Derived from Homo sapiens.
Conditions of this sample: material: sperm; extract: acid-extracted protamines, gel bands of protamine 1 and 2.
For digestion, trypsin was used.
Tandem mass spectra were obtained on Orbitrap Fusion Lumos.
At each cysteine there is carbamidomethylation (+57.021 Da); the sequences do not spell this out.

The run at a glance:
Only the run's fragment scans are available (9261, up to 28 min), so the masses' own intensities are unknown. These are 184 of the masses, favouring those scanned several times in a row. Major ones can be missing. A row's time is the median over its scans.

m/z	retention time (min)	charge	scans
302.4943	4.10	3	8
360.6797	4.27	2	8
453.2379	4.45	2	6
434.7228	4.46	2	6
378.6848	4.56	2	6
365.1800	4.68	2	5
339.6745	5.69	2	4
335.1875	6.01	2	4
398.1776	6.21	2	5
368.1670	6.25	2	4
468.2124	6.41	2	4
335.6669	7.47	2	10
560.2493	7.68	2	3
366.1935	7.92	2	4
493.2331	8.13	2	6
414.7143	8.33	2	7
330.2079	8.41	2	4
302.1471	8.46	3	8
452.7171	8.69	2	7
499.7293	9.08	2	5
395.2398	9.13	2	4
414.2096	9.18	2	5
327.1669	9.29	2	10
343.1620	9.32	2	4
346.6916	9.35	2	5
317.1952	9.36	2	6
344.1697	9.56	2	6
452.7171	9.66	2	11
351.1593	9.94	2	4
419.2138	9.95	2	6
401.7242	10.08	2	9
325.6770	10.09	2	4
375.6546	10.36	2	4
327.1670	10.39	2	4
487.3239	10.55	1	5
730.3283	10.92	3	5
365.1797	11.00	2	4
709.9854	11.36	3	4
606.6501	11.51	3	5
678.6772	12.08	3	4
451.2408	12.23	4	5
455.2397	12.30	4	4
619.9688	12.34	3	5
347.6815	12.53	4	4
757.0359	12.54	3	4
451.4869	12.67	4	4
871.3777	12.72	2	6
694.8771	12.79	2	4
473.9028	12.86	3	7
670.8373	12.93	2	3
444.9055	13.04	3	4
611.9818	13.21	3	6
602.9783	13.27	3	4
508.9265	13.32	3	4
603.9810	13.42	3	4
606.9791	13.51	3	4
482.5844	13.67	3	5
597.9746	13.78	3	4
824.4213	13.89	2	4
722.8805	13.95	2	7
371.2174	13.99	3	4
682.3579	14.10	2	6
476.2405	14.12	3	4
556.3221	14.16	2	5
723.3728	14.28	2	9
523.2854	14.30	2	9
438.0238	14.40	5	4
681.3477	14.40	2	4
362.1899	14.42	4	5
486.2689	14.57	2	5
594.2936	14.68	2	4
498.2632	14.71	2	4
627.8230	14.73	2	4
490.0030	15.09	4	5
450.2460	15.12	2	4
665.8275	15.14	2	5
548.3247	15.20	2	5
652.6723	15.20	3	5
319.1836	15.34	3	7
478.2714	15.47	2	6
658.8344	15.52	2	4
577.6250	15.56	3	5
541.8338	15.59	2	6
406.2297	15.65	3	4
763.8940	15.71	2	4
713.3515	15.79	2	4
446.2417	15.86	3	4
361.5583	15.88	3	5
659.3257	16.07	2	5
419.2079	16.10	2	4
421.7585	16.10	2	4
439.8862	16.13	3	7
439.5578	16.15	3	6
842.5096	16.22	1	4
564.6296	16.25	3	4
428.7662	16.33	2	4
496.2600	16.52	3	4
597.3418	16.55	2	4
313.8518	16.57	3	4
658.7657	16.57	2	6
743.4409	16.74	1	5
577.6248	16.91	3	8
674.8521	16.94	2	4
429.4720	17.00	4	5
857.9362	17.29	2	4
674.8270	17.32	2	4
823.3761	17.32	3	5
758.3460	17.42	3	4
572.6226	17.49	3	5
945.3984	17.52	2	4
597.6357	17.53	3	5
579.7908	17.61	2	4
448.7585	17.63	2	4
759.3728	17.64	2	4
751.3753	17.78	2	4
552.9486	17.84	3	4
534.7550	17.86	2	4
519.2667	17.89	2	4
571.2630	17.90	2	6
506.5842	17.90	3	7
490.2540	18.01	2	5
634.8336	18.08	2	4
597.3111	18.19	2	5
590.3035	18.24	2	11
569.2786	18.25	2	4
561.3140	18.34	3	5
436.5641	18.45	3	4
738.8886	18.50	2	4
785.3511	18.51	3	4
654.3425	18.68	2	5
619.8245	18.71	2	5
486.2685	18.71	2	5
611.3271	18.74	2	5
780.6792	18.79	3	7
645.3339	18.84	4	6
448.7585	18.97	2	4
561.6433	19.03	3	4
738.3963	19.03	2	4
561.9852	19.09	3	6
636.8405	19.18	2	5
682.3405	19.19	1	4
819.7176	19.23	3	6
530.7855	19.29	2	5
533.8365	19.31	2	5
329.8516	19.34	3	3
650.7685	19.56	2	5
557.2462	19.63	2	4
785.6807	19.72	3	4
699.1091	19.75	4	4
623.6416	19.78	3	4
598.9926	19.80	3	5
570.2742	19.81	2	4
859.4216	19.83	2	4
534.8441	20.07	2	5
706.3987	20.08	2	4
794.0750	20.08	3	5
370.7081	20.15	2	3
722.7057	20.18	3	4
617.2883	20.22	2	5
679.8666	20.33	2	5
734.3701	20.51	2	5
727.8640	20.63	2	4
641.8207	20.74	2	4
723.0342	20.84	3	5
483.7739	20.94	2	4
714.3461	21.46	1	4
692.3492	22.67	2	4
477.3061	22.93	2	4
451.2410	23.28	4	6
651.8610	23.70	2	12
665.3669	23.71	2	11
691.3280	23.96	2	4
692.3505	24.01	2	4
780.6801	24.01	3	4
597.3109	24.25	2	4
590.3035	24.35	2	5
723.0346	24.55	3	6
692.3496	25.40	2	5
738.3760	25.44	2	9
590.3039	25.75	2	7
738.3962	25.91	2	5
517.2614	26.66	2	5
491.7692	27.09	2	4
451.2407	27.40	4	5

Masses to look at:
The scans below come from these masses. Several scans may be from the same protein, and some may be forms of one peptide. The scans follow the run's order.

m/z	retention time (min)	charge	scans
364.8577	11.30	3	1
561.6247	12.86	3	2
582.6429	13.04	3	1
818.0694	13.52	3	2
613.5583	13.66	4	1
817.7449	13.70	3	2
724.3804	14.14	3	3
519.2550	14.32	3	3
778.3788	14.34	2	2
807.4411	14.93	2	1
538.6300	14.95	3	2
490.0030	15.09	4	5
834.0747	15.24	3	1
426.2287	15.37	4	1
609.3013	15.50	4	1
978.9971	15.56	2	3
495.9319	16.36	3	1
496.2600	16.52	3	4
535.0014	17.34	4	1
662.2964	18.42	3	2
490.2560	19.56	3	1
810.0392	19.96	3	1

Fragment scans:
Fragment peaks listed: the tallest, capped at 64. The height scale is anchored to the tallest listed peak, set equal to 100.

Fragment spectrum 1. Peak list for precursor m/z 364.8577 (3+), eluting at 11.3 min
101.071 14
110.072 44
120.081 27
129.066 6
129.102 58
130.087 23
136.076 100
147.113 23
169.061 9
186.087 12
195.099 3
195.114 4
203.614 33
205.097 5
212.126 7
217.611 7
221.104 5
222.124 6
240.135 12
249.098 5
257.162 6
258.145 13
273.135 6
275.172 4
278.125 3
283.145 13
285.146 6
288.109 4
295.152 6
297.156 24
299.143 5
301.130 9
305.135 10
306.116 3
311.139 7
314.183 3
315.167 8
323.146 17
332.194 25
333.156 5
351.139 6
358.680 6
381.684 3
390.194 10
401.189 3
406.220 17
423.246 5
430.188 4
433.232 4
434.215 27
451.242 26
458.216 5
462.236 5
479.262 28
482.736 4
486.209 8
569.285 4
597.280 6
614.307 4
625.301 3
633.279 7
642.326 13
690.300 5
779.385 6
Annotated peaks: 147.11 y1+ +K | 275.17 y2+ +Q | 332.19 y3+ +G | 479.26 y4+ +F | 240.14 y4++ | 642.33 y5+ +Y | 779.39 y6+ +H | 390.19 y6++ | 482.74 y8++ +GQ | 314.18 b3+ +KGQ | 451.24 b4+ +H | 614.31 b5+ +Y | 129.10 y1-H2O+ | 130.09 y1-NH3+ | 257.16 y2-H2O+ | 258.15 y2-NH3+ | 315.17 y3-NH3+ | 462.24 y4-NH3+ | 625.30 y5-NH3+ | 381.68 y6-NH3++ | 297.16 b3-NH3+ | 433.23 b4-H2O+ | 434.22 b4-NH3+ | 217.61 b4-NH3++ | 597.28 b5-NH3+ | 299.14 b5-NH3++ | 401.19 b7-NH3++ | 423.25 a4+ | 186.09 int(GQ) | 205.10 int(FG) | 273.14 int(HY-CO) | 283.15 int(YF-CO) | 301.13 int(HY) | 311.14 int(YF) | 323.15 int(GQH) | 333.16 int(FGQ) | 486.21 int(GQHY) | 101.07 immonium Q | 110.07 immonium H | 120.08 immonium F | 136.08 immonium Y
Sequence: KGQHYFGQK
ID confidence: almost certain

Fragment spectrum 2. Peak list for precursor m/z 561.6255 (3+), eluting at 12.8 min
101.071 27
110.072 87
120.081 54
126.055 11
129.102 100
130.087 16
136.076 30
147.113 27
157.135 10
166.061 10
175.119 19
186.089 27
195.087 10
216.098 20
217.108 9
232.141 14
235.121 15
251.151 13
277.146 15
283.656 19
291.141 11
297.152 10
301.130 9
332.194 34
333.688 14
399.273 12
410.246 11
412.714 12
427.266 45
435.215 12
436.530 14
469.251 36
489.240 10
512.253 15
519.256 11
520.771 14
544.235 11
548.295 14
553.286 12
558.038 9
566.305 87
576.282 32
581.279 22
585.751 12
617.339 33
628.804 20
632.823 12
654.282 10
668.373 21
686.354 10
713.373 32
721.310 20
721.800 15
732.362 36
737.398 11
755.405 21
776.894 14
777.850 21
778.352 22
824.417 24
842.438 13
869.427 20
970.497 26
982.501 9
Annotated peaks: 147.11 y1+ +K | 332.19 y3+ +GQ | 469.25 y4+ +H | 566.31 y5+ +P | 283.66 y5++ | 713.37 y6+ +F | 628.80 y12++ | 427.27 b4+ | 668.37 b7+ +PSG | 755.41 b8+ +S | 842.44 b9+ +S | 970.50 b10+ +Q | 129.10 y1-H2O+ | 130.09 y1-NH3+ | 297.15 b3-NH3+ | 737.40 b8-H2O+ | 412.71 b9-H2O++ | 399.27 a4+ | 186.09 int(GQ) | 195.09 int(HG) | 216.10 int(SQ) | 235.12 int(PH) | 544.24 int(PSGSSQ) | 101.07 immonium Q | 110.07 immonium H | 120.08 immonium F
Sequence: KGQLPSGSSQFPHGQK
ID confidence: almost certain

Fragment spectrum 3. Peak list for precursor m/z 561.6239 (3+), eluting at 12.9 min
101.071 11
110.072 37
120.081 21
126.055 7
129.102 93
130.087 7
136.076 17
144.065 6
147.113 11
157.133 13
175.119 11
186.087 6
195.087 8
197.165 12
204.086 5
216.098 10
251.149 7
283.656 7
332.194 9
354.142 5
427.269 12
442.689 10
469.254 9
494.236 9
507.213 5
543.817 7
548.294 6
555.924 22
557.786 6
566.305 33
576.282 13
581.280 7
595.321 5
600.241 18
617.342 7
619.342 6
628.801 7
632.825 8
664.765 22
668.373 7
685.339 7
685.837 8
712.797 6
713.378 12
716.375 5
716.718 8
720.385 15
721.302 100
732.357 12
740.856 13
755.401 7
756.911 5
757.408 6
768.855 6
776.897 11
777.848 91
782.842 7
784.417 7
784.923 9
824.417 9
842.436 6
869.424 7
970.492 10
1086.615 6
The same precursor as scan 2 and at about the same time. The peaks in common include that scan's b10+, y1+, y3+, y4+, y5+, y5++, y6+ and y12++.
Annotated peaks: 147.11 y1+ +K | 332.19 y3+ +GQ | 469.25 y4+ +H | 566.31 y5+ +P | 283.66 y5++ | 713.38 y6+ +F | 628.80 y12++ | 685.34 y13++ +L | 427.27 b4+ | 668.37 b7+ +PSG | 755.40 b8+ +S | 842.44 b9+ +S | 970.49 b10+ +Q | 129.10 y1-H2O+ | 130.09 y1-NH3+ | 740.86 y14-NH3++ | 824.42 b9-H2O+ | 101.07 immonium Q | 110.07 immonium H | 120.08 immonium F | 685.84 y13++ 13C
Sequence: KGQLPSGSSQFPHGQK
ID confidence: almost certain

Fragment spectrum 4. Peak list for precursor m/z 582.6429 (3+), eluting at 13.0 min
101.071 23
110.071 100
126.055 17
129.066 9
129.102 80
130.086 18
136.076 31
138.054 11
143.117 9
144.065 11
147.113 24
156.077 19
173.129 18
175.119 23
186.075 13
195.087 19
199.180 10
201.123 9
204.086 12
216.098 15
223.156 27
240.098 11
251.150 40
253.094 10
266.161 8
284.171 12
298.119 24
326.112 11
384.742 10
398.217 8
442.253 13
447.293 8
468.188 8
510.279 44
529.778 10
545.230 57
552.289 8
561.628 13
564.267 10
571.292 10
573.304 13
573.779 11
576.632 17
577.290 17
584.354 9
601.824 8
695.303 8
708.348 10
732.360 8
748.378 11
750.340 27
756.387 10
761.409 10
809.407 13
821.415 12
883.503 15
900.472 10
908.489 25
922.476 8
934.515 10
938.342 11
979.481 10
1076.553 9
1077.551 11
Annotated peaks: 147.11 y1+ +K | 447.29 y4+ +KAT | 584.35 y5+ +H | 384.74 y7++ +AL | 883.50 y8+ +N[Deamidated] | 442.25 y8++ | 809.41 y14++ | 750.34 b6+ | 129.10 y1-H2O+ | 130.09 y1-NH3+ | 284.17 y5-NH3++ | 576.63 prec-H2O+++ | 101.07 immonium Q | 110.07 immonium H | 136.08 immonium Y
Sequence: KSQQYDLN[Deamidated]ALHKATK
ID confidence: almost certain

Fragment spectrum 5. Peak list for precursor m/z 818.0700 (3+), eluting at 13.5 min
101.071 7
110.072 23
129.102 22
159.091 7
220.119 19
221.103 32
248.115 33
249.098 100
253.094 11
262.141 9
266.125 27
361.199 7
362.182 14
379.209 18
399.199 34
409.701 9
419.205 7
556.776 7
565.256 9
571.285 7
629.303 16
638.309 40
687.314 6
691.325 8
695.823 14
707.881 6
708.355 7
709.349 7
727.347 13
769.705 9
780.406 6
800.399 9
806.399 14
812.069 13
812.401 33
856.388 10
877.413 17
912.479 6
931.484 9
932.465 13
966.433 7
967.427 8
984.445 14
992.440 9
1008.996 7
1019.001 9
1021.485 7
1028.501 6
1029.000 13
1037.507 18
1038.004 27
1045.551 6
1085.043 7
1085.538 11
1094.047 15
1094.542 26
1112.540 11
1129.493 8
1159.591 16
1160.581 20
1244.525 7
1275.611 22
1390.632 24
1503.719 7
Annotated peaks: 262.14 y2+ +DK | 399.20 y3+ +H | 727.35 y6+ +GRD | 856.39 y7+ +E | 984.45 y8+ +Q | 1112.54 y9+ +K | 556.78 y9++ | 1275.61 y10+ +Y | 638.31 y10++ | 1390.63 y11+ +N[Deamidated] | 695.82 y11++ | 1503.72 y12+ +L | 1009.00 y17++ | 1037.51 y18++ +G | 1094.05 y19++ +L | 266.13 b2+ +QH | 379.21 b3+ +L | 129.10 y1-H2O+ | 709.35 y6-H2O+ | 966.43 y8-H2O+ | 967.43 y8-NH3+ | 1094.54 y9-H2O+ | 629.30 y10-H2O++ | 687.31 y11-NH3++ | 800.40 y13-NH3++ | 1028.50 y18-H2O++ | 1029.00 y18-NH3++ | 1085.04 y19-H2O++ | 1085.54 y19-NH3++ | 248.12 b2-H2O+ | 249.10 b2-NH3+ | 361.20 b3-H2O+ | 362.18 b3-NH3+ | 419.21 b4-NH3+ | 691.33 b7-NH3+ | 409.70 b8-H2O++ | 931.48 b9-H2O+ | 932.47 b9-NH3+ | 1045.55 b10-NH3+ | 1159.59 b11-H2O+ | 1160.58 b11-NH3+ | 1019.00 b18-NH3++ | 101.07 a1+ | 812.07 prec-H2O+++ | 812.40 prec-NH3+++ | 253.09 int(DH) | 110.07 immonium H | 1038.00 y18++ 13C
Sequence: QHLGGSQQLLN[Deamidated]YKQEGRDHDK
ID confidence: almost certain

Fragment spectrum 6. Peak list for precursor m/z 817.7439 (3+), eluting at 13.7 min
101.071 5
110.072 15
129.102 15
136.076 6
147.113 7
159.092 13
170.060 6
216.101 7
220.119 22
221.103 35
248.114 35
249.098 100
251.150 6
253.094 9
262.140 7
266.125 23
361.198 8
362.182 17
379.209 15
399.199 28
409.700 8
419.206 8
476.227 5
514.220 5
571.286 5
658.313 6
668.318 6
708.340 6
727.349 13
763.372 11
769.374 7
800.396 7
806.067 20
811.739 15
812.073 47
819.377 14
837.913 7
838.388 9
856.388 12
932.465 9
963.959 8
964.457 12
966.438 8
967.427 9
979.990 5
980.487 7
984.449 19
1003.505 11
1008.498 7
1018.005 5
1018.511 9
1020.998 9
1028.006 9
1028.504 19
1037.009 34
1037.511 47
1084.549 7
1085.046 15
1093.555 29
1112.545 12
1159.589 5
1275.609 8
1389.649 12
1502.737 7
Relative to scan 5, this peptide measures about 0.98 Da lighter. The peaks in common include scan 5's b3+, y2+, y3+, y6+, y7+, y8+, y9+ and y10+. Shifted by that mass, divided by the ion's charge: scan 5's y11+ to 1389.65, y12+ to 1502.74, y17++ to 1008.50, y18++ to 1037.01, y19++ to 1093.56.
Annotated peaks: 147.11 y1+ +K | 262.14 y2+ +D | 399.20 y3+ +H | 727.35 y6+ +GRD | 856.39 y7+ +E | 984.45 y8+ +Q | 1112.55 y9+ +K | 1275.61 y10+ +Y | 1389.65 y11+ +N | 1502.74 y12+ +L | 979.99 y16++ | 1008.50 y17++ +G | 1037.01 y18++ +G | 1093.56 y19++ +L | 266.13 b2+ +QH | 379.21 b3+ +L | 708.34 b7+ | 129.10 y1-H2O+ | 838.39 y7-H2O+ | 966.44 y8-H2O+ | 967.43 y8-NH3+ | 1028.01 y18-H2O++ | 1028.50 y18-NH3++ | 1084.55 y19-H2O++ | 1085.05 y19-NH3++ | 248.11 b2-H2O+ | 249.10 b2-NH3+ | 361.20 b3-H2O+ | 362.18 b3-NH3+ | 419.21 b4-NH3+ | 476.23 b5-NH3+ | 819.38 b8-NH3+ | 409.70 b8-H2O++ | 932.47 b9-NH3+ | 1159.59 b11-NH3+ | 1018.01 b18-H2O++ | 1018.51 b18-NH3++ | 101.07 a1+ | 811.74 prec-H2O+++ | 812.07 prec-NH3+++ | 251.15 int(HL) | 253.09 int(DH) | 110.07 immonium H | 136.08 immonium Y | 980.49 y16++ 13C | 1037.51 y18++ 13C
Sequence: QHLGGSQQLLNYKQEGRDHDK
ID confidence: almost certain

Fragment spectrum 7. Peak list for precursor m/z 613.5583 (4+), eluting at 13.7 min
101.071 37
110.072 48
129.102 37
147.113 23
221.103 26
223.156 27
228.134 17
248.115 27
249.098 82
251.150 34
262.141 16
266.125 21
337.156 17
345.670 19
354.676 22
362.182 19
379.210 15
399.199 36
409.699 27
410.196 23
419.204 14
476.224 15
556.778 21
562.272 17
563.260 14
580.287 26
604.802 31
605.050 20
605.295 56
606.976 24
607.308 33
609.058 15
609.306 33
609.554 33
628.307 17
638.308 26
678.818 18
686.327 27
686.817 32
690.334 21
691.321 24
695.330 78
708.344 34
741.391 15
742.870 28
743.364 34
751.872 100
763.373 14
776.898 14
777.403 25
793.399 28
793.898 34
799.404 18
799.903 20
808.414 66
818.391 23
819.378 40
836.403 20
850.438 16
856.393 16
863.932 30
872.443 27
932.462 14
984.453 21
The same neutral mass as scan 6, at another charge and at about the same time. Shared peaks include scan 6's b2+, b3+, b7+, y1+, y2+, y3+, y7+ and y8+.
Annotated peaks: 147.11 y1+ +K | 262.14 y2+ +D | 399.20 y3+ +H | 856.39 y7+ | 984.45 y8+ +Q | 556.78 y9++ +K | 638.31 y10++ +Y | 695.33 y11++ +N | 751.87 y12++ +L | 808.41 y13++ +L | 872.44 y14++ +Q | 266.13 b2+ +QH | 379.21 b3+ +L | 580.29 b6+ +GGS | 708.34 b7+ +Q | 354.68 b7++ | 836.40 b8+ +Q | 129.10 y1-H2O+ | 686.33 y11-H2O++ | 686.82 y11-NH3++ | 742.87 y12-H2O++ | 743.36 y12-NH3++ | 799.40 y13-H2O++ | 799.90 y13-NH3++ | 863.93 y14-NH3++ | 248.12 b2-H2O+ | 249.10 b2-NH3+ | 362.18 b3-NH3+ | 419.20 b4-NH3+ | 476.22 b5-NH3+ | 562.27 b6-H2O+ | 563.26 b6-NH3+ | 690.33 b7-H2O+ | 691.32 b7-NH3+ | 345.67 b7-H2O++ | 818.39 b8-H2O+ | 819.38 b8-NH3+ | 409.70 b8-H2O++ | 410.20 b8-NH3++ | 932.46 b9-NH3+ | 101.07 a1+ | 609.06 prec-H2O++++ | 609.31 prec-NH3++++ | 223.16 int(HL-CO) | 228.13 int(LN) | 251.15 int(HL) | 110.07 immonium H | 609.55 prec-NH3++++ 13C
Sequence: QHLGGSQQLLNYKQEGRDHDK
ID confidence: almost certain

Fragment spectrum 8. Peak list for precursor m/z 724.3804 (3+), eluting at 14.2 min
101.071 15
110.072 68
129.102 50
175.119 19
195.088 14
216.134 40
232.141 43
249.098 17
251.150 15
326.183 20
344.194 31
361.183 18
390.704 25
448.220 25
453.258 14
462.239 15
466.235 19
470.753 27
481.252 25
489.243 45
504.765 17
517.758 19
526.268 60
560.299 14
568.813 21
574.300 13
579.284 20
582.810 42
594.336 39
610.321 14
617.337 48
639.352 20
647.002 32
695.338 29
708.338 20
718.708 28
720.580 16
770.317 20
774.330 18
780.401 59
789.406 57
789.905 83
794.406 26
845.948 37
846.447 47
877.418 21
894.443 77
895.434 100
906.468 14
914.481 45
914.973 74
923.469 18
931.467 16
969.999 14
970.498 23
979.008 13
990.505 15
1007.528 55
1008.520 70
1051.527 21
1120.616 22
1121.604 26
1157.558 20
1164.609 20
Annotated peaks: 175.12 y1+ +R | 232.14 y2+ +G | 361.18 y3+ +E | 489.24 y4+ +Q | 617.34 y5+ +K | 780.40 y6+ +Y | 390.70 y6++ | 894.44 y7+ +N | 1007.53 y8+ +L | 1120.62 y9+ +L | 789.41 y14++ | 845.95 y15++ +L | 914.48 y16++ +H | 216.13 b2+ +SK | 344.19 b3+ +Q | 481.25 b4+ +H | 594.34 b5+ +L | 326.18 b6++ +G | 923.47 b9+ +GSQ | 462.24 b9++ | 1051.53 b10+ +Q | 526.27 b10++ | 1164.61 b11+ +L | 582.81 b11++ | 639.35 b12++ +L | 970.50 b17++ | 877.42 y7-NH3+ | 990.51 y8-NH3+ | 970.00 y17-NH3++ | 517.76 b10-NH3++ | 574.30 b11-NH3++ | 453.26 a4+ | 718.71 prec-NH3+++ | 251.15 int(HL) | 101.07 immonium Q | 110.07 immonium H | 789.91 y14++ 13C | 846.45 y15++ 13C
Sequence: SKQHLGGSQQLLNYKQEGR
ID confidence: almost certain

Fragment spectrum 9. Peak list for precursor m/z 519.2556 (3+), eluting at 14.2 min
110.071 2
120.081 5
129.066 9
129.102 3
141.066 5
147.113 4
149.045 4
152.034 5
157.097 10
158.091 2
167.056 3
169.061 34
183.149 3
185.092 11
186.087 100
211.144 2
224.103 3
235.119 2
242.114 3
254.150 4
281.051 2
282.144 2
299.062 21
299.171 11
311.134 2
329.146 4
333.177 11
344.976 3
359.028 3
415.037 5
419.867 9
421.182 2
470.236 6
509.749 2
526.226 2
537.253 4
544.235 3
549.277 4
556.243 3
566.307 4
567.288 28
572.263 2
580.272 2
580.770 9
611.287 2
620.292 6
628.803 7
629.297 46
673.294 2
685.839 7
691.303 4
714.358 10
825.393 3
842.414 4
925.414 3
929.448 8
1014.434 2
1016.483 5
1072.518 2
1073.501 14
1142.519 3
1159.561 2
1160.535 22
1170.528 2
Annotated peaks: 147.11 y1+ +K | 333.18 y3+ +GQ[Deamidated] | 470.24 y4+ +H | 567.29 y5+ +P | 714.36 y6+ +F | 929.45 y8+ +SQ | 1016.48 y9+ +S | 1073.50 y10+ +G | 537.25 y10++ | 1160.54 y11+ +S | 580.77 y11++ | 629.30 y12++ +P | 419.87 y12+++ | 685.84 y13++ +L | 186.09 b2+ +GQ | 299.17 b3+ +L | 129.10 y1-H2O+ | 825.39 y7-NH3+ | 1142.52 y11-H2O+ | 572.26 y11-NH3++ | 620.29 y12-H2O++ | 169.06 b2-NH3+ | 282.14 b3-NH3+ | 158.09 a2+ | 157.10 int(PS-CO) | 183.15 int(LP-CO) | 185.09 int(PS) | 211.14 int(LP) | 224.10 int(PSG-H2O) | 235.12 int(PH) | 242.11 int(PSG) | 329.15 int(PSGS) | 421.18 int(PHGQ[Deamidated]) | 544.24 int(PSGSSQ) | 110.07 immonium H | 120.08 immonium F
Sequence: GQLPSGSSQFPHGQ[Deamidated]K
ID confidence: almost certain

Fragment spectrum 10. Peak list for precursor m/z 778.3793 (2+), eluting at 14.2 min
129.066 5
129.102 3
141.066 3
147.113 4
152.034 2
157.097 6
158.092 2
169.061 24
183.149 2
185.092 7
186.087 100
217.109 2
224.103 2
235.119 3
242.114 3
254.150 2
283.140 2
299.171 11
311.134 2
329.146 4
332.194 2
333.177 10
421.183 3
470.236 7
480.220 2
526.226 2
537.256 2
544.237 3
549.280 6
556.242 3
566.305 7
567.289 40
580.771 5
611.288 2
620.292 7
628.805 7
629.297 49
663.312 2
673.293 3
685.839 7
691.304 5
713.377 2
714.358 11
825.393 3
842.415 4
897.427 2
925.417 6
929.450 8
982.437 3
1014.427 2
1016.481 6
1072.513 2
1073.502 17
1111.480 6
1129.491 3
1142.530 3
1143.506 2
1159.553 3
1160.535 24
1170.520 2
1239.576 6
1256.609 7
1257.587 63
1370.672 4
The same neutral mass as scan 9, at another charge and at about the same time. The peaks in common include scan 9's y8+, y9+, y10+, y10++, y11+, y11++, y12++ and y13++.
Annotated peaks: 147.11 y1+ +K | 333.18 y3+ +GQ[Deamidated] | 470.24 y4+ +H | 567.29 y5+ +P | 714.36 y6+ +F | 929.45 y8+ +SQ | 1016.48 y9+ +S | 1073.50 y10+ +G | 537.26 y10++ | 1160.54 y11+ +S | 580.77 y11++ | 1257.59 y12+ +P | 629.30 y12++ | 1370.67 y13+ +L | 685.84 y13++ | 186.09 b2+ +GQ | 299.17 b3+ +L | 129.10 y1-H2O+ | 825.39 y7-NH3+ | 1142.53 y11-H2O+ | 1143.51 y11-NH3+ | 1239.58 y12-H2O+ | 620.29 y12-H2O++ | 169.06 b2-NH3+ | 158.09 a2+ | 157.10 int(PS-CO) | 185.09 int(PS) | 224.10 int(PSG-H2O) | 235.12 int(PH) | 242.11 int(PSG) | 329.15 int(PSGS) | 421.18 int(PHGQ[Deamidated]) | 544.24 int(PSGSSQ)
Sequence: GQLPSGSSQFPHGQ[Deamidated]K
ID confidence: highly likely

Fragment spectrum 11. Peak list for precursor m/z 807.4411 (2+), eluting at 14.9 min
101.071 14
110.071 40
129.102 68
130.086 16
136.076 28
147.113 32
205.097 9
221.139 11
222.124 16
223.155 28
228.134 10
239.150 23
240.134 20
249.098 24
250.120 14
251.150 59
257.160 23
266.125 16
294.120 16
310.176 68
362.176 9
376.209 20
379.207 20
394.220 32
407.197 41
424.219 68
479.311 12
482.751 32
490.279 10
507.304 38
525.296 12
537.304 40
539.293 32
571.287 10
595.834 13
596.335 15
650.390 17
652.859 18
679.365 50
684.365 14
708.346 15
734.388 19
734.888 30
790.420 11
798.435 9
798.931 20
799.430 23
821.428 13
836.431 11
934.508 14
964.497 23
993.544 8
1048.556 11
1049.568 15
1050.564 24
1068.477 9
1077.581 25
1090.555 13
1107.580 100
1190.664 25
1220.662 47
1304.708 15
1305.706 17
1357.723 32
Annotated peaks: 147.11 y1+ +K | 310.18 y2+ +Y | 424.22 y3+ +N | 537.30 y4+ +L | 650.39 y5+ +L | 993.54 y8+ +SQQ | 1050.56 y9+ +G | 1107.58 y10+ +G | 1220.66 y11+ +L | 1357.72 y12+ +H | 679.37 y12++ | 257.16 b2+ +KQ | 394.22 b3+ +H | 507.30 b4+ +L | 836.43 b8+ | 964.50 b9+ +Q | 482.75 b9++ | 1077.58 b10+ +L | 539.29 b10++ | 1190.66 b11+ +L | 595.83 b11++ | 1304.71 b12+ +N | 652.86 b12++ | 734.39 b13++ +Y | 129.10 y1-H2O+ | 130.09 y1-NH3+ | 407.20 y3-NH3+ | 1090.56 y10-NH3+ | 734.89 y13-NH3++ | 239.15 b2-H2O+ | 240.13 b2-NH3+ | 376.21 b3-H2O+ | 490.28 b4-NH3+ | 479.31 a4+ | 798.44 prec-H2O++ | 798.93 prec-NH3++ | 223.16 int(HL-CO) | 228.13 int(LN) | 251.15 int(HL) | 266.13 int(QH) | 379.21 int(QHL) | 101.07 immonium Q | 110.07 immonium H | 136.08 immonium Y | 596.34 b11++ 13C | 799.43 prec-NH3++ 13C | 1305.71 b12+ 13C
Sequence: KQHLGGSQQLLNYK
ID confidence: almost certain

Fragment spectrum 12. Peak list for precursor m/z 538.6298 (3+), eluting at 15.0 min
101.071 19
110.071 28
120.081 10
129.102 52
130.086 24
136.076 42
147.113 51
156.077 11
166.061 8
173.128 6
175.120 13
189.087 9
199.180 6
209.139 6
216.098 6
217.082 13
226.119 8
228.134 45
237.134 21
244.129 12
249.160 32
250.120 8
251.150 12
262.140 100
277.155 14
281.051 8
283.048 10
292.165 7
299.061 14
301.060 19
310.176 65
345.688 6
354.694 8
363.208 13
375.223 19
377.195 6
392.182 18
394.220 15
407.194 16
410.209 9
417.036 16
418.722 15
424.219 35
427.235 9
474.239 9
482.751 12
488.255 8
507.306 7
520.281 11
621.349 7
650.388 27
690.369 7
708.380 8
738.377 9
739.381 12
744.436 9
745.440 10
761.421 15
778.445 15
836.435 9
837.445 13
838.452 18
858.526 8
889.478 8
The same neutral mass as scan 11, at another charge and at about the same time. The peaks in common include that scan's b3+, b4+, b8+, b9++, y1+, y2+, y3+ and y5+.
Annotated peaks: 147.11 y1+ +K | 310.18 y2+ +Y | 424.22 y3+ +N | 650.39 y5+ +LL | 778.45 y6+ +Q | 394.22 b3+ +KQH | 507.31 b4+ +L | 621.35 b6+ +GG | 708.38 b7+ +S | 354.69 b7++ | 836.44 b8+ +Q | 418.72 b8++ | 482.75 b9++ +Q | 129.10 y1-H2O+ | 130.09 y1-NH3+ | 292.17 y2-H2O+ | 407.19 y3-NH3+ | 520.28 y4-NH3+ | 761.42 y6-NH3+ | 889.48 y7-NH3+ | 120.08 b2-H2O++ | 377.20 b3-NH3+ | 690.37 b7-H2O+ | 345.69 b7-H2O++ | 410.21 b8-NH3++ | 474.24 b9-NH3++ | 216.10 int(SQ) | 228.13 int(LN) | 251.15 int(HL) | 101.07 immonium Q | 110.07 immonium H | 136.08 immonium Y
Sequence: KQHLGGSQQLLNYK
ID confidence: almost certain

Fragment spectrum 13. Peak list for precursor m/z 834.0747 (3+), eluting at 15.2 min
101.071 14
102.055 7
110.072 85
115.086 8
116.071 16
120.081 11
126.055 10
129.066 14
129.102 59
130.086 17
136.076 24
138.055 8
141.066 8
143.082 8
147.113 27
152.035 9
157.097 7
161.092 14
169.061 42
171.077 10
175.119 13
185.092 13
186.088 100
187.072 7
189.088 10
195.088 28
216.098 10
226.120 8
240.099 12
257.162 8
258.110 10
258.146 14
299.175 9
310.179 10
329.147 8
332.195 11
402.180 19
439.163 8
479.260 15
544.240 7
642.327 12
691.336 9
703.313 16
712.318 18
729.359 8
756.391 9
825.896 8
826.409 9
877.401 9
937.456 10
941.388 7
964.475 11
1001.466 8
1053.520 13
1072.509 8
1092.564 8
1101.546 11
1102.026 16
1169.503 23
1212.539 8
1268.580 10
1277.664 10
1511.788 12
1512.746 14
Relative to scan 1, this peptide measures about 1407.65 Da heavier. Recurring here: scan 1's y1+, y3+, y4+ and y5+.
Annotated peaks: 147.11 y1+ +K | 332.20 y3+ +GQ | 479.26 y4+ +F | 642.33 y5+ +Y | 964.48 y8+ +GQH | 1092.56 y9+ +K | 1277.66 y11+ +GQ | 1511.79 y13+ +PH | 756.39 y13++ | 937.46 y16++ +SQF | 1101.55 y20++ | 186.09 b2+ +GQ | 299.18 b3+ +L | 129.10 y1-H2O+ | 130.09 y1-NH3+ | 257.16 y2-H2O+ | 258.15 y2-NH3+ | 169.06 b2-NH3+ | 157.10 int(PS-CO) | 185.09 int(PS) | 195.09 int(HG) | 216.10 int(SQ) | 329.15 int(PSGS) | 544.24 int(PSGSSQ) | 101.07 immonium Q | 110.07 immonium H | 120.08 immonium F | 136.08 immonium Y
Sequence: GQLPSGSSQFPHGQKGQHYFGQK
ID confidence: almost certain

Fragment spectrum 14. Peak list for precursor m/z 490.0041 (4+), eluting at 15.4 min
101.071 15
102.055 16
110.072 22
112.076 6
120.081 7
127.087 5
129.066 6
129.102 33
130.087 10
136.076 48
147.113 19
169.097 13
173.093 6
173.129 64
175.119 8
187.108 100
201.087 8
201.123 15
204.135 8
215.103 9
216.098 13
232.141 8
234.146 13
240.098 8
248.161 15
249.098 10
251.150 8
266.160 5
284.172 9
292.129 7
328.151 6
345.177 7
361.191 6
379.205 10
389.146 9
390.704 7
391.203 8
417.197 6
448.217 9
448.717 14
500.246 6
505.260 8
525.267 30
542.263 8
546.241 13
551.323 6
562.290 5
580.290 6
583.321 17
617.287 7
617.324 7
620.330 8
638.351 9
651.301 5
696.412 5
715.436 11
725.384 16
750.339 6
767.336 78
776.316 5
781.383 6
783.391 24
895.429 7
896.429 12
Annotated peaks: 175.12 y1+ +R | 232.14 y2+ +G | 781.38 y6+ | 895.43 y7+ +N | 448.22 y7++ | 379.21 b3+ +QHL | 580.29 b6+ +GGS | 249.10 b2-NH3+ | 725.38 b13-H2O++ | 101.07 a1+ | 102.06 immonium E | 110.07 immonium H | 136.08 immonium Y
Sequence: QHLGGSQQLLNYKQ[Deamidated]EGR
ID confidence: less likely
Could also be: QHLGGSQQLLN[Deamidated]YKQEGR (less likely)

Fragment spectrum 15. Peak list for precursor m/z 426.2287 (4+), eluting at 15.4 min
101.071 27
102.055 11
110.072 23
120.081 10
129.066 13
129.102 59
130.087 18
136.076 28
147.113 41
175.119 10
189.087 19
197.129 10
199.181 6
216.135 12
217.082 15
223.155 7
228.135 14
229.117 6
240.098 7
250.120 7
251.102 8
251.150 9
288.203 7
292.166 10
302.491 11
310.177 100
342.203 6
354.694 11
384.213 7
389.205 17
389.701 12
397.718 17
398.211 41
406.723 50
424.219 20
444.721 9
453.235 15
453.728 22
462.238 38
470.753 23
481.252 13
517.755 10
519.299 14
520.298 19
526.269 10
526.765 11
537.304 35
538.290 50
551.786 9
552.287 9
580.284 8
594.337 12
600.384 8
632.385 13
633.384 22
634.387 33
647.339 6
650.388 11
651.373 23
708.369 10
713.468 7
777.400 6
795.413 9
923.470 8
Relative to scan 11, this peptide measures about 88.02 Da heavier. The peaks in common include that scan's y1+, y2+, y3+, y4+ and y5+. Moved by the same mass, divided by the ion's charge: that scan's b9++ to 526.77 (b10++ here).
Annotated peaks: 147.11 y1+ +K | 310.18 y2+ +Y | 424.22 y3+ +N | 537.30 y4+ +L | 650.39 y5+ +L | 216.14 b2+ +SK | 481.25 b4+ +QH | 594.34 b5+ +L | 354.69 b7++ +GG | 795.41 b8+ +S | 398.21 b8++ | 923.47 b9+ +Q | 462.24 b9++ | 526.77 b10++ +Q[Deamidated] | 389.21 b11+++ +L | 129.10 y1-H2O+ | 130.09 y1-NH3+ | 292.17 y2-H2O+ | 777.40 b8-H2O+ | 453.24 b9-H2O++ | 453.73 b9-NH3++ | 517.76 b10-H2O++ | 223.16 int(HL-CO) | 228.14 int(LN) | 251.15 int(HL) | 101.07 immonium Q | 110.07 immonium H | 136.08 immonium Y
Sequence: SKQHLGGSQQ[Deamidated]LLNYK
ID confidence: highly likely
Could also be: SKQHLGGSQ[Deamidated]QLLNYK (less likely)

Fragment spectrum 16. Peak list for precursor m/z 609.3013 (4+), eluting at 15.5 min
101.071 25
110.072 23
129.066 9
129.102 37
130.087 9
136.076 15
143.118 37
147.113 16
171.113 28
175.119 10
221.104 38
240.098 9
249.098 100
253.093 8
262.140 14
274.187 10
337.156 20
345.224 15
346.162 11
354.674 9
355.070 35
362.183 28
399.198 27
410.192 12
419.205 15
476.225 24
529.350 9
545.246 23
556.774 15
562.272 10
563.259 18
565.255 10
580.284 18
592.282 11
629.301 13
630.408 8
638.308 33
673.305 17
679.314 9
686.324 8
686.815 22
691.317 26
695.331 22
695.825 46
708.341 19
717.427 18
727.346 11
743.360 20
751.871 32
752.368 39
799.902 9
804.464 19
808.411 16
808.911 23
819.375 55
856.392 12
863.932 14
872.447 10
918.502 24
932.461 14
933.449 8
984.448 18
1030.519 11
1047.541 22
Against scan 7, this peptide measures about 17.03 Da lighter. The peaks in common include that scan's y7+, y8+, y9++, y10++, y11++, y12++, y13++ and y14++. Moved by the same mass, divided by the ion's charge: scan 7's b2+ to 249.10, b3+ to 362.18, b6+ to 563.26, b7+ to 691.32, b7++ to 346.16.
Annotated peaks: 147.11 y1+ +K | 262.14 y2+ +D | 399.20 y3+ +H | 727.35 y6+ +GRD | 856.39 y7+ +E | 984.45 y8+ +Q | 556.77 y9++ +K | 638.31 y10++ +Y | 695.33 y11++ +N | 751.87 y12++ +L | 808.41 y13++ +L | 872.45 y14++ +Q | 249.10 b2+ +[Gln->pyro-Glu]-QH | 362.18 b3+ +L | 419.21 b4+ +G | 476.23 b5+ +G | 563.26 b6+ +S | 691.32 b7+ +Q | 346.16 b7++ | 819.38 b8+ +Q | 410.19 b8++ | 932.46 b9+ +L | 129.10 y1-H2O+ | 130.09 y1-NH3+ | 629.30 y10-H2O++ | 686.32 y11-H2O++ | 686.82 y11-NH3++ | 743.36 y12-NH3++ | 799.90 y13-NH3++ | 863.93 y14-NH3++ | 545.25 b6-H2O+ | 673.31 b7-H2O+ | 337.16 b7-H2O++ | 221.10 a2+ | 143.12 int(LG-CO) | 171.11 int(LG) | 253.09 int(DH) | 101.07 immonium Q | 110.07 immonium H | 136.08 immonium Y | 752.37 y12++ 13C | 808.91 y13++ 13C
Sequence: [Gln->pyro-Glu]-QHLGGSQQLLNYKQEGRDHDK
ID confidence: almost certain

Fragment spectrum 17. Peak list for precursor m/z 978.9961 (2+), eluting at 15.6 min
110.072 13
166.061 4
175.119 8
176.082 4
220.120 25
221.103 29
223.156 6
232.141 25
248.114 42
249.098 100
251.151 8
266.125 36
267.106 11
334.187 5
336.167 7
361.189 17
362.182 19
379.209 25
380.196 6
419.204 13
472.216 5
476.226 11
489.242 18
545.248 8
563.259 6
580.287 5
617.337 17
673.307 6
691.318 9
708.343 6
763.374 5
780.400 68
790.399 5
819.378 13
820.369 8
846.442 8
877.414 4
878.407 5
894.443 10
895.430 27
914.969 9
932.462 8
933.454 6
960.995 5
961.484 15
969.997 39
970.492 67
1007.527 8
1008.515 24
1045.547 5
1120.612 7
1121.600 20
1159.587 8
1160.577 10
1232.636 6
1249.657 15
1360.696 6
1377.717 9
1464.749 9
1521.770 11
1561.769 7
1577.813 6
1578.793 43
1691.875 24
Against scan 5, the neutral mass is about 495.21 Da lighter. Recurring here: scan 5's b2+ and b3+. Moved by the same mass: scan 5's y6+ to 232.14 (y2+ here), y8+ to 489.24 (y4+ here), y9+ to 617.34 (y5+ here), y10+ to 780.40 (y6+ here), y11+ to 895.43 (y7+ here).
Annotated peaks: 175.12 y1+ +R | 232.14 y2+ +G | 489.24 y4+ +QE | 617.34 y5+ +K | 780.40 y6+ +Y | 895.43 y7+ +N[Deamidated] | 1008.52 y8+ +L | 1121.60 y9+ +L | 1249.66 y10+ +Q | 1377.72 y11+ +Q | 1464.75 y12+ +S | 1521.77 y13+ +G | 1578.79 y14+ +G | 1691.88 y15+ +L | 846.44 y15++ | 914.97 y16++ +H | 266.13 b2+ +QH | 379.21 b3+ +L | 580.29 b6+ +GGS | 708.34 b7+ +Q | 472.22 y4-NH3+ | 763.37 y6-NH3+ | 877.41 y7-H2O+ | 878.41 y7-NH3+ | 1232.64 y10-NH3+ | 1360.70 y11-NH3+ | 1561.77 y14-NH3+ | 248.11 b2-H2O+ | 249.10 b2-NH3+ | 362.18 b3-NH3+ | 419.20 b4-NH3+ | 476.23 b5-NH3+ | 563.26 b6-NH3+ | 691.32 b7-NH3+ | 819.38 b8-NH3+ | 932.46 b9-NH3+ | 1045.55 b10-NH3+ | 1159.59 b11-H2O+ | 1160.58 b11-NH3+ | 790.40 b14-NH3++ | 970.00 prec-H2O++ | 970.49 prec-NH3++ | 223.16 int(HL-CO) | 251.15 int(HL) | 110.07 immonium H
Sequence: QHLGGSQQLLN[Deamidated]YKQEGR
ID confidence: almost certain

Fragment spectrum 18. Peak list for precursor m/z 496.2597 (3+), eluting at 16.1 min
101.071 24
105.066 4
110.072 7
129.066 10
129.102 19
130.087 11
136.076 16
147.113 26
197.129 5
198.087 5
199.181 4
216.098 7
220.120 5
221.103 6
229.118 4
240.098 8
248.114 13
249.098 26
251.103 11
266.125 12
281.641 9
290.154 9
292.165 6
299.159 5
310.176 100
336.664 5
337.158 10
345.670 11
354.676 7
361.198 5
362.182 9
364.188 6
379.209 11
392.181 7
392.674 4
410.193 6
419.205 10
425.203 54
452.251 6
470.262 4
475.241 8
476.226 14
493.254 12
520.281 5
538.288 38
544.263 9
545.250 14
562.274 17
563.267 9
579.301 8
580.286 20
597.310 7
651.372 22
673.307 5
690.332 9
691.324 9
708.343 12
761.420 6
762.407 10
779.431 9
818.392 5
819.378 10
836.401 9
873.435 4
Against scan 15, the neutral mass is about 215.13 Da lighter. The peaks in common include that scan's y1+ and y2+. Moved by the same mass, divided by the ion's charge: scan 15's b4+ to 266.13 (b2+ here), b5+ to 379.21 (b3+ here), b8+ to 580.29 (b6+ here), b9+ to 708.34 (b7+ here), b9++ to 354.68 (b7++ here).
Annotated peaks: 147.11 y1+ +K | 310.18 y2+ +Y | 425.20 y3+ +N[Deamidated] | 538.29 y4+ +L | 651.37 y5+ +L | 779.43 y6+ +Q | 266.13 b2+ +QH | 379.21 b3+ +L | 493.25 b5+ +GG | 580.29 b6+ +S | 708.34 b7+ +Q | 354.68 b7++ | 836.40 b8+ +Q | 129.10 y1-H2O+ | 130.09 y1-NH3+ | 292.17 y2-H2O+ | 520.28 y4-H2O+ | 762.41 y6-NH3+ | 248.11 b2-H2O+ | 249.10 b2-NH3+ | 361.20 b3-H2O+ | 362.18 b3-NH3+ | 419.21 b4-NH3+ | 476.23 b5-NH3+ | 562.27 b6-H2O+ | 281.64 b6-H2O++ | 690.33 b7-H2O+ | 345.67 b7-H2O++ | 818.39 b8-H2O+ | 819.38 b8-NH3+ | 410.19 b8-NH3++ | 101.07 a1+ | 198.09 int(SQ-H2O) | 216.10 int(SQ) | 229.12 int(LN[Deamidated]) | 392.18 int(LN[Deamidated]Y) | 470.26 int(QLLN[Deamidated]) | 110.07 immonium H | 136.08 immonium Y
Sequence: QHLGGSQQLLN[Deamidated]YK
ID confidence: almost certain

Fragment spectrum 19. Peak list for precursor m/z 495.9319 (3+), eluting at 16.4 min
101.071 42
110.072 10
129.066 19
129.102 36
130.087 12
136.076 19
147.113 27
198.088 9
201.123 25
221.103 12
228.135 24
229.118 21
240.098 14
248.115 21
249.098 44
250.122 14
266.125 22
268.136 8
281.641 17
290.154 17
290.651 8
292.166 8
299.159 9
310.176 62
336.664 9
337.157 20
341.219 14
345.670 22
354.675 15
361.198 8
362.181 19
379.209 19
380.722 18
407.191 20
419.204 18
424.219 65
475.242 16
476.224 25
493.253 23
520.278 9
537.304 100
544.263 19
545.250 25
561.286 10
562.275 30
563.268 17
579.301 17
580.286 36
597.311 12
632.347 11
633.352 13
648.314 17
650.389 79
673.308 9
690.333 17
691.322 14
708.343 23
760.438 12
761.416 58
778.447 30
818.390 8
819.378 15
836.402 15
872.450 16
Compared with scan 18, the neutral mass is about 0.98 Da lighter. Recurring here: that scan's b3+, b5+, b6+, b7+, b7++, b8+, y1+ and y2+. Moved by the same mass: scan 18's y3+ to 424.22, y4+ to 537.30, y5+ to 650.39, y6+ to 778.45.
Annotated peaks: 147.11 y1+ +K | 310.18 y2+ +Y | 424.22 y3+ +N | 537.30 y4+ +L | 650.39 y5+ +L | 778.45 y6+ +Q | 266.13 b2+ +QH | 379.21 b3+ +L | 493.25 b5+ +GG | 580.29 b6+ +S | 708.34 b7+ +Q | 354.68 b7++ | 836.40 b8+ +Q | 475.24 b9++ +L | 129.10 y1-H2O+ | 130.09 y1-NH3+ | 292.17 y2-H2O+ | 407.19 y3-NH3+ | 520.28 y4-NH3+ | 761.42 y6-NH3+ | 248.12 b2-H2O+ | 249.10 b2-NH3+ | 361.20 b3-H2O+ | 362.18 b3-NH3+ | 419.20 b4-NH3+ | 476.22 b5-NH3+ | 562.28 b6-H2O+ | 281.64 b6-H2O++ | 690.33 b7-H2O+ | 691.32 b7-NH3+ | 345.67 b7-H2O++ | 818.39 b8-H2O+ | 819.38 b8-NH3+ | 101.07 a1+ | 228.14 int(LN) | 341.22 int(LLN) | 110.07 immonium H | 136.08 immonium Y
Sequence: QHLGGSQQLLNYK
ID confidence: almost certain

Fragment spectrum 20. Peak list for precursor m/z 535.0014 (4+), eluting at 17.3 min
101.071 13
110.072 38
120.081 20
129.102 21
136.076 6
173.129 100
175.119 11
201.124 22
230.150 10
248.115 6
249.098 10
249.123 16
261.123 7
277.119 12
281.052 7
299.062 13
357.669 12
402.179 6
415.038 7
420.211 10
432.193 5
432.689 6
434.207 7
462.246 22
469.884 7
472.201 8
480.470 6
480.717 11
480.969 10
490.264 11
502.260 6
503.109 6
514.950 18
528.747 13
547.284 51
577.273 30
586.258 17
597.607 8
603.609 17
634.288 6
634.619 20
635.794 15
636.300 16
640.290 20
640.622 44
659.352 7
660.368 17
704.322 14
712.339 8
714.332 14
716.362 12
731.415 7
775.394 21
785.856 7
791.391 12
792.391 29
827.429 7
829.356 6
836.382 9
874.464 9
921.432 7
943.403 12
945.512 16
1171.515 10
Annotated peaks: 175.12 y1+ +R | 462.25 y3+ +WT | 577.27 y4+ +D | 714.33 y5+ +H | 357.67 y5++ | 829.36 y6+ +D | 943.40 y7+ +N | 472.20 y7++ | 528.75 y8++ +I | 1171.52 y9+ +D | 586.26 y9++ | 635.79 y10++ +V | 704.32 y11++ +H | 469.88 y11+++ | 785.86 y12++ +Y | 836.38 y13++ +T | 603.61 y14+++ +H | 201.12 b2+ +SI | 434.21 b7++ | 712.34 b12++ | 173.13 a2+ | 402.18 int(HTY) | 101.07 immonium Q | 110.07 immonium H | 136.08 immonium Y | 636.30 y10++ 13C
Sequence: SIQHTYHVDINDHDWTR
ID confidence: almost certain

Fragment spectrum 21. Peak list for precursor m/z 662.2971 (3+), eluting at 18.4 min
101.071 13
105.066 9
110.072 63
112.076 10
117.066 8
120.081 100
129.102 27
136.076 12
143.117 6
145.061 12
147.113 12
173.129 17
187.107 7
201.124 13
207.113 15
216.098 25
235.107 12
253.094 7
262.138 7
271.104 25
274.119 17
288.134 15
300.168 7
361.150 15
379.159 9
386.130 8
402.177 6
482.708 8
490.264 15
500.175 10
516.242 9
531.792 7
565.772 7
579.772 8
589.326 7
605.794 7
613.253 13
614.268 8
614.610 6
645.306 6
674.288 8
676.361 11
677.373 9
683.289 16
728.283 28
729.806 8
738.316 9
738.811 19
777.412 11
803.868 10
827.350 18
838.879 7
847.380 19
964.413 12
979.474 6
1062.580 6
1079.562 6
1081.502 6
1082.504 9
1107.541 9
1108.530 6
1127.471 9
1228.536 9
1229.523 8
Annotated peaks: 271.10 y2+ +HD | 386.13 y3+ +D | 500.18 y4+ +N | 613.25 y5+ +I | 728.28 y6+ +D | 827.35 y7+ +V | 964.41 y8+ +H | 482.71 y8++ | 1127.47 y9+ +Y | 1228.54 y10+ +T | 683.29 y11++ +H | 803.87 y13++ +IQ | 847.38 y14++ +S | 145.06 b2+ +GS | 379.16 b4+ +FS | 579.77 b10++ | 253.09 y2-H2O+ | 674.29 y11-H2O++ | 738.32 y12-H2O++ | 738.81 y12-NH3++ | 838.88 y14-NH3++ | 274.12 b3-H2O+ | 361.15 b4-H2O+ | 117.07 a2+ | 173.13 int(SI-CO) | 201.12 int(SI) | 207.11 int(SF-CO) | 235.11 int(SF) | 402.18 int(HTY) | 101.07 immonium Q | 110.07 immonium H | 120.08 immonium F | 136.08 immonium Y
Sequence: GSFSIQHTYHVDINDHD
ID confidence: almost certain

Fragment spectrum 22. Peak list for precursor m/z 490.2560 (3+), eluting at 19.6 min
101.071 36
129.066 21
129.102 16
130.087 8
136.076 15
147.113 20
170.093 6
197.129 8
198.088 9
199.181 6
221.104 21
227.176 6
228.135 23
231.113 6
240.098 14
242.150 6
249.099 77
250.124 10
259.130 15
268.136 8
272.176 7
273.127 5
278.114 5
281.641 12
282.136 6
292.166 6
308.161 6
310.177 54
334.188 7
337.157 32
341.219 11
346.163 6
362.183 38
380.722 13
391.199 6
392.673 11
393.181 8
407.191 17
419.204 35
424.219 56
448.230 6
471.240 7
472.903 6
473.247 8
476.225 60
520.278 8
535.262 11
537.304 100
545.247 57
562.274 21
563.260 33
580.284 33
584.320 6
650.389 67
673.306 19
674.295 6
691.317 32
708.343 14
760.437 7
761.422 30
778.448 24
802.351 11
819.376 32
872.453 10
Relative to scan 19, the neutral mass is about 17.03 Da lighter. Recurring here: that scan's y1+, y2+, y3+, y4+, y5+ and y6+. Moved by the same mass: scan 19's b2+ to 249.10, b3+ to 362.18, b5+ to 476.23, b6+ to 563.26, b7+ to 691.32.
Annotated peaks: 147.11 y1+ +K | 310.18 y2+ +Y | 424.22 y3+ +N | 537.30 y4+ +L | 650.39 y5+ +L | 778.45 y6+ +Q | 249.10 b2+ +[Gln->pyro-Glu]-QH | 362.18 b3+ +L | 419.20 b4+ +G | 476.23 b5+ +G | 563.26 b6+ +S | 282.14 b6++ | 691.32 b7+ +Q | 346.16 b7++ | 819.38 b8+ +Q | 129.10 y1-H2O+ | 130.09 y1-NH3+ | 292.17 y2-H2O+ | 407.19 y3-NH3+ | 520.28 y4-NH3+ | 761.42 y6-NH3+ | 545.25 b6-H2O+ | 273.13 b6-H2O++ | 673.31 b7-H2O+ | 674.30 b7-NH3+ | 337.16 b7-H2O++ | 802.35 b8-NH3+ | 221.10 a2+ | 334.19 a3+ | 448.23 a5+ | 535.26 a6+ | 199.18 int(LL-CO) | 227.18 int(LL) | 228.14 int(LN) | 242.15 int(QL) | 278.11 int(NY) | 341.22 int(LLN) | 391.20 int(LNY) | 101.07 immonium Q | 136.08 immonium Y
Sequence: [Gln->pyro-Glu]-QHLGGSQQLLNYK
ID confidence: almost certain

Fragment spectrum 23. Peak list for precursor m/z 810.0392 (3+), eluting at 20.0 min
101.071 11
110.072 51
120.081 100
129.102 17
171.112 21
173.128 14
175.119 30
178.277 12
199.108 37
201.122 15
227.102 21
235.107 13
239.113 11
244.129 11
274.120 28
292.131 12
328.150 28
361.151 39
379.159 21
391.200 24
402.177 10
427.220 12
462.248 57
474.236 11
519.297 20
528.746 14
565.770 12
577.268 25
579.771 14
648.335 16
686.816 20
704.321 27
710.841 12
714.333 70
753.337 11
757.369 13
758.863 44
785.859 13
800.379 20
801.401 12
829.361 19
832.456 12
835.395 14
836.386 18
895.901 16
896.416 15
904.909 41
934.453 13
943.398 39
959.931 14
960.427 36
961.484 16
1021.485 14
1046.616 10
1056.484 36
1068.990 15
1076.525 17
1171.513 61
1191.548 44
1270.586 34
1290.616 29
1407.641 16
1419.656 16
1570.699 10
Compared with scan 20, this peptide measures about 291.12 Da heavier. Recurring here: scan 20's y5+, y6+, y7+, y8++, y9+, y11++, y12++ and y13++. Shifted by that mass, divided by the ion's charge: that scan's b7++ to 579.77 (b10++ here).
Annotated peaks: 175.12 y1+ +R | 462.25 y3+ +WT | 577.27 y4+ +D | 714.33 y5+ +H | 829.36 y6+ +D | 943.40 y7+ +N | 1056.48 y8+ +I | 528.75 y8++ | 1171.51 y9+ +D | 1270.59 y10+ +V | 1407.64 y11+ +H | 704.32 y11++ | 1570.70 y12+ +Y | 785.86 y12++ | 836.39 y13++ +T | 904.91 y14++ +H | 1068.99 y17++ +SIQ | 292.13 b3+ +GSF | 379.16 b4+ +S | 757.37 b7+ +IQH | 1021.49 b9+ +TY | 579.77 b10++ +H | 686.82 b12++ +VD | 800.38 b14++ +IN | 895.90 y14-H2O++ | 959.93 y15-H2O++ | 960.43 y15-NH3++ | 274.12 b3-H2O+ | 361.15 b4-H2O+ | 474.24 b5-H2O+ | 173.13 int(SI-CO) | 201.12 int(SI) | 235.11 int(SF) | 239.11 int(HT) | 402.18 int(HTY) | 101.07 immonium Q | 110.07 immonium H | 120.08 immonium F
Sequence: GSFSIQHTYHVDINDHDWTR
ID confidence: almost certain

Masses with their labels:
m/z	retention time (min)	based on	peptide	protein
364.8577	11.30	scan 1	KGQHYFGQK	SEMG2
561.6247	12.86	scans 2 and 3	KGQLPSGSSQFPHGQK	SEMG2
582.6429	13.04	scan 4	KSQQYDLN[Deamidated]ALHKATK	SEMG2
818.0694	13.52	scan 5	QHLGGSQQLLN[Deamidated]YKQEGRDHDK	SEMG2
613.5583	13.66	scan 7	QHLGGSQQLLNYKQEGRDHDK	SEMG2
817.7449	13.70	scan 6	QHLGGSQQLLNYKQEGRDHDK	SEMG2
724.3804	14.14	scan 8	SKQHLGGSQQLLNYKQEGR	SEMG2
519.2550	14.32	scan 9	GQLPSGSSQFPHGQ[Deamidated]K	SEMG2
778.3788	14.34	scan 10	GQLPSGSSQFPHGQ[Deamidated]K	SEMG2
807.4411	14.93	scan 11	KQHLGGSQQLLNYK	SEMG2
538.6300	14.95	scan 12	KQHLGGSQQLLNYK	SEMG2
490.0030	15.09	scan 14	QHLGGSQQLLNYKQ[Deamidated]EGR (only a guess)	SEMG2, if the peptide is right
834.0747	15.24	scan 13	GQLPSGSSQFPHGQKGQHYFGQK	SEMG2
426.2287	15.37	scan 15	SKQHLGGSQQ[Deamidated]LLNYK (site uncertain)	SEMG2
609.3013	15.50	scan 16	[Gln->pyro-Glu]-QHLGGSQQLLNYKQEGRDHDK	SEMG2
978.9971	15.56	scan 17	QHLGGSQQLLN[Deamidated]YKQEGR	SEMG2
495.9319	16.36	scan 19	QHLGGSQQLLNYK	SEMG2
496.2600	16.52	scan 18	QHLGGSQQLLN[Deamidated]YK	SEMG2
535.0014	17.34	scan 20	SIQHTYHVDINDHDWTR	SEMG2
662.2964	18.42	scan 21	GSFSIQHTYHVDINDHD	SEMG2
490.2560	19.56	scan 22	[Gln->pyro-Glu]-QHLGGSQQLLNYK	SEMG2
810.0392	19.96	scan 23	GSFSIQHTYHVDINDHDWTR	SEMG2

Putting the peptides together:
- Scans 1, 2, 3, 4, 5, 6, 7, 8, 9, 10, 11, 12, 13, 15, 16, 17, 18, 19, 20, 21, 22 and 23: 14 peptides of Semenogelin-2 (SEMG2, Q02383). These scans cover residues 29-52 and 61-118 of its 582 residues. Scan 14 may belong here too.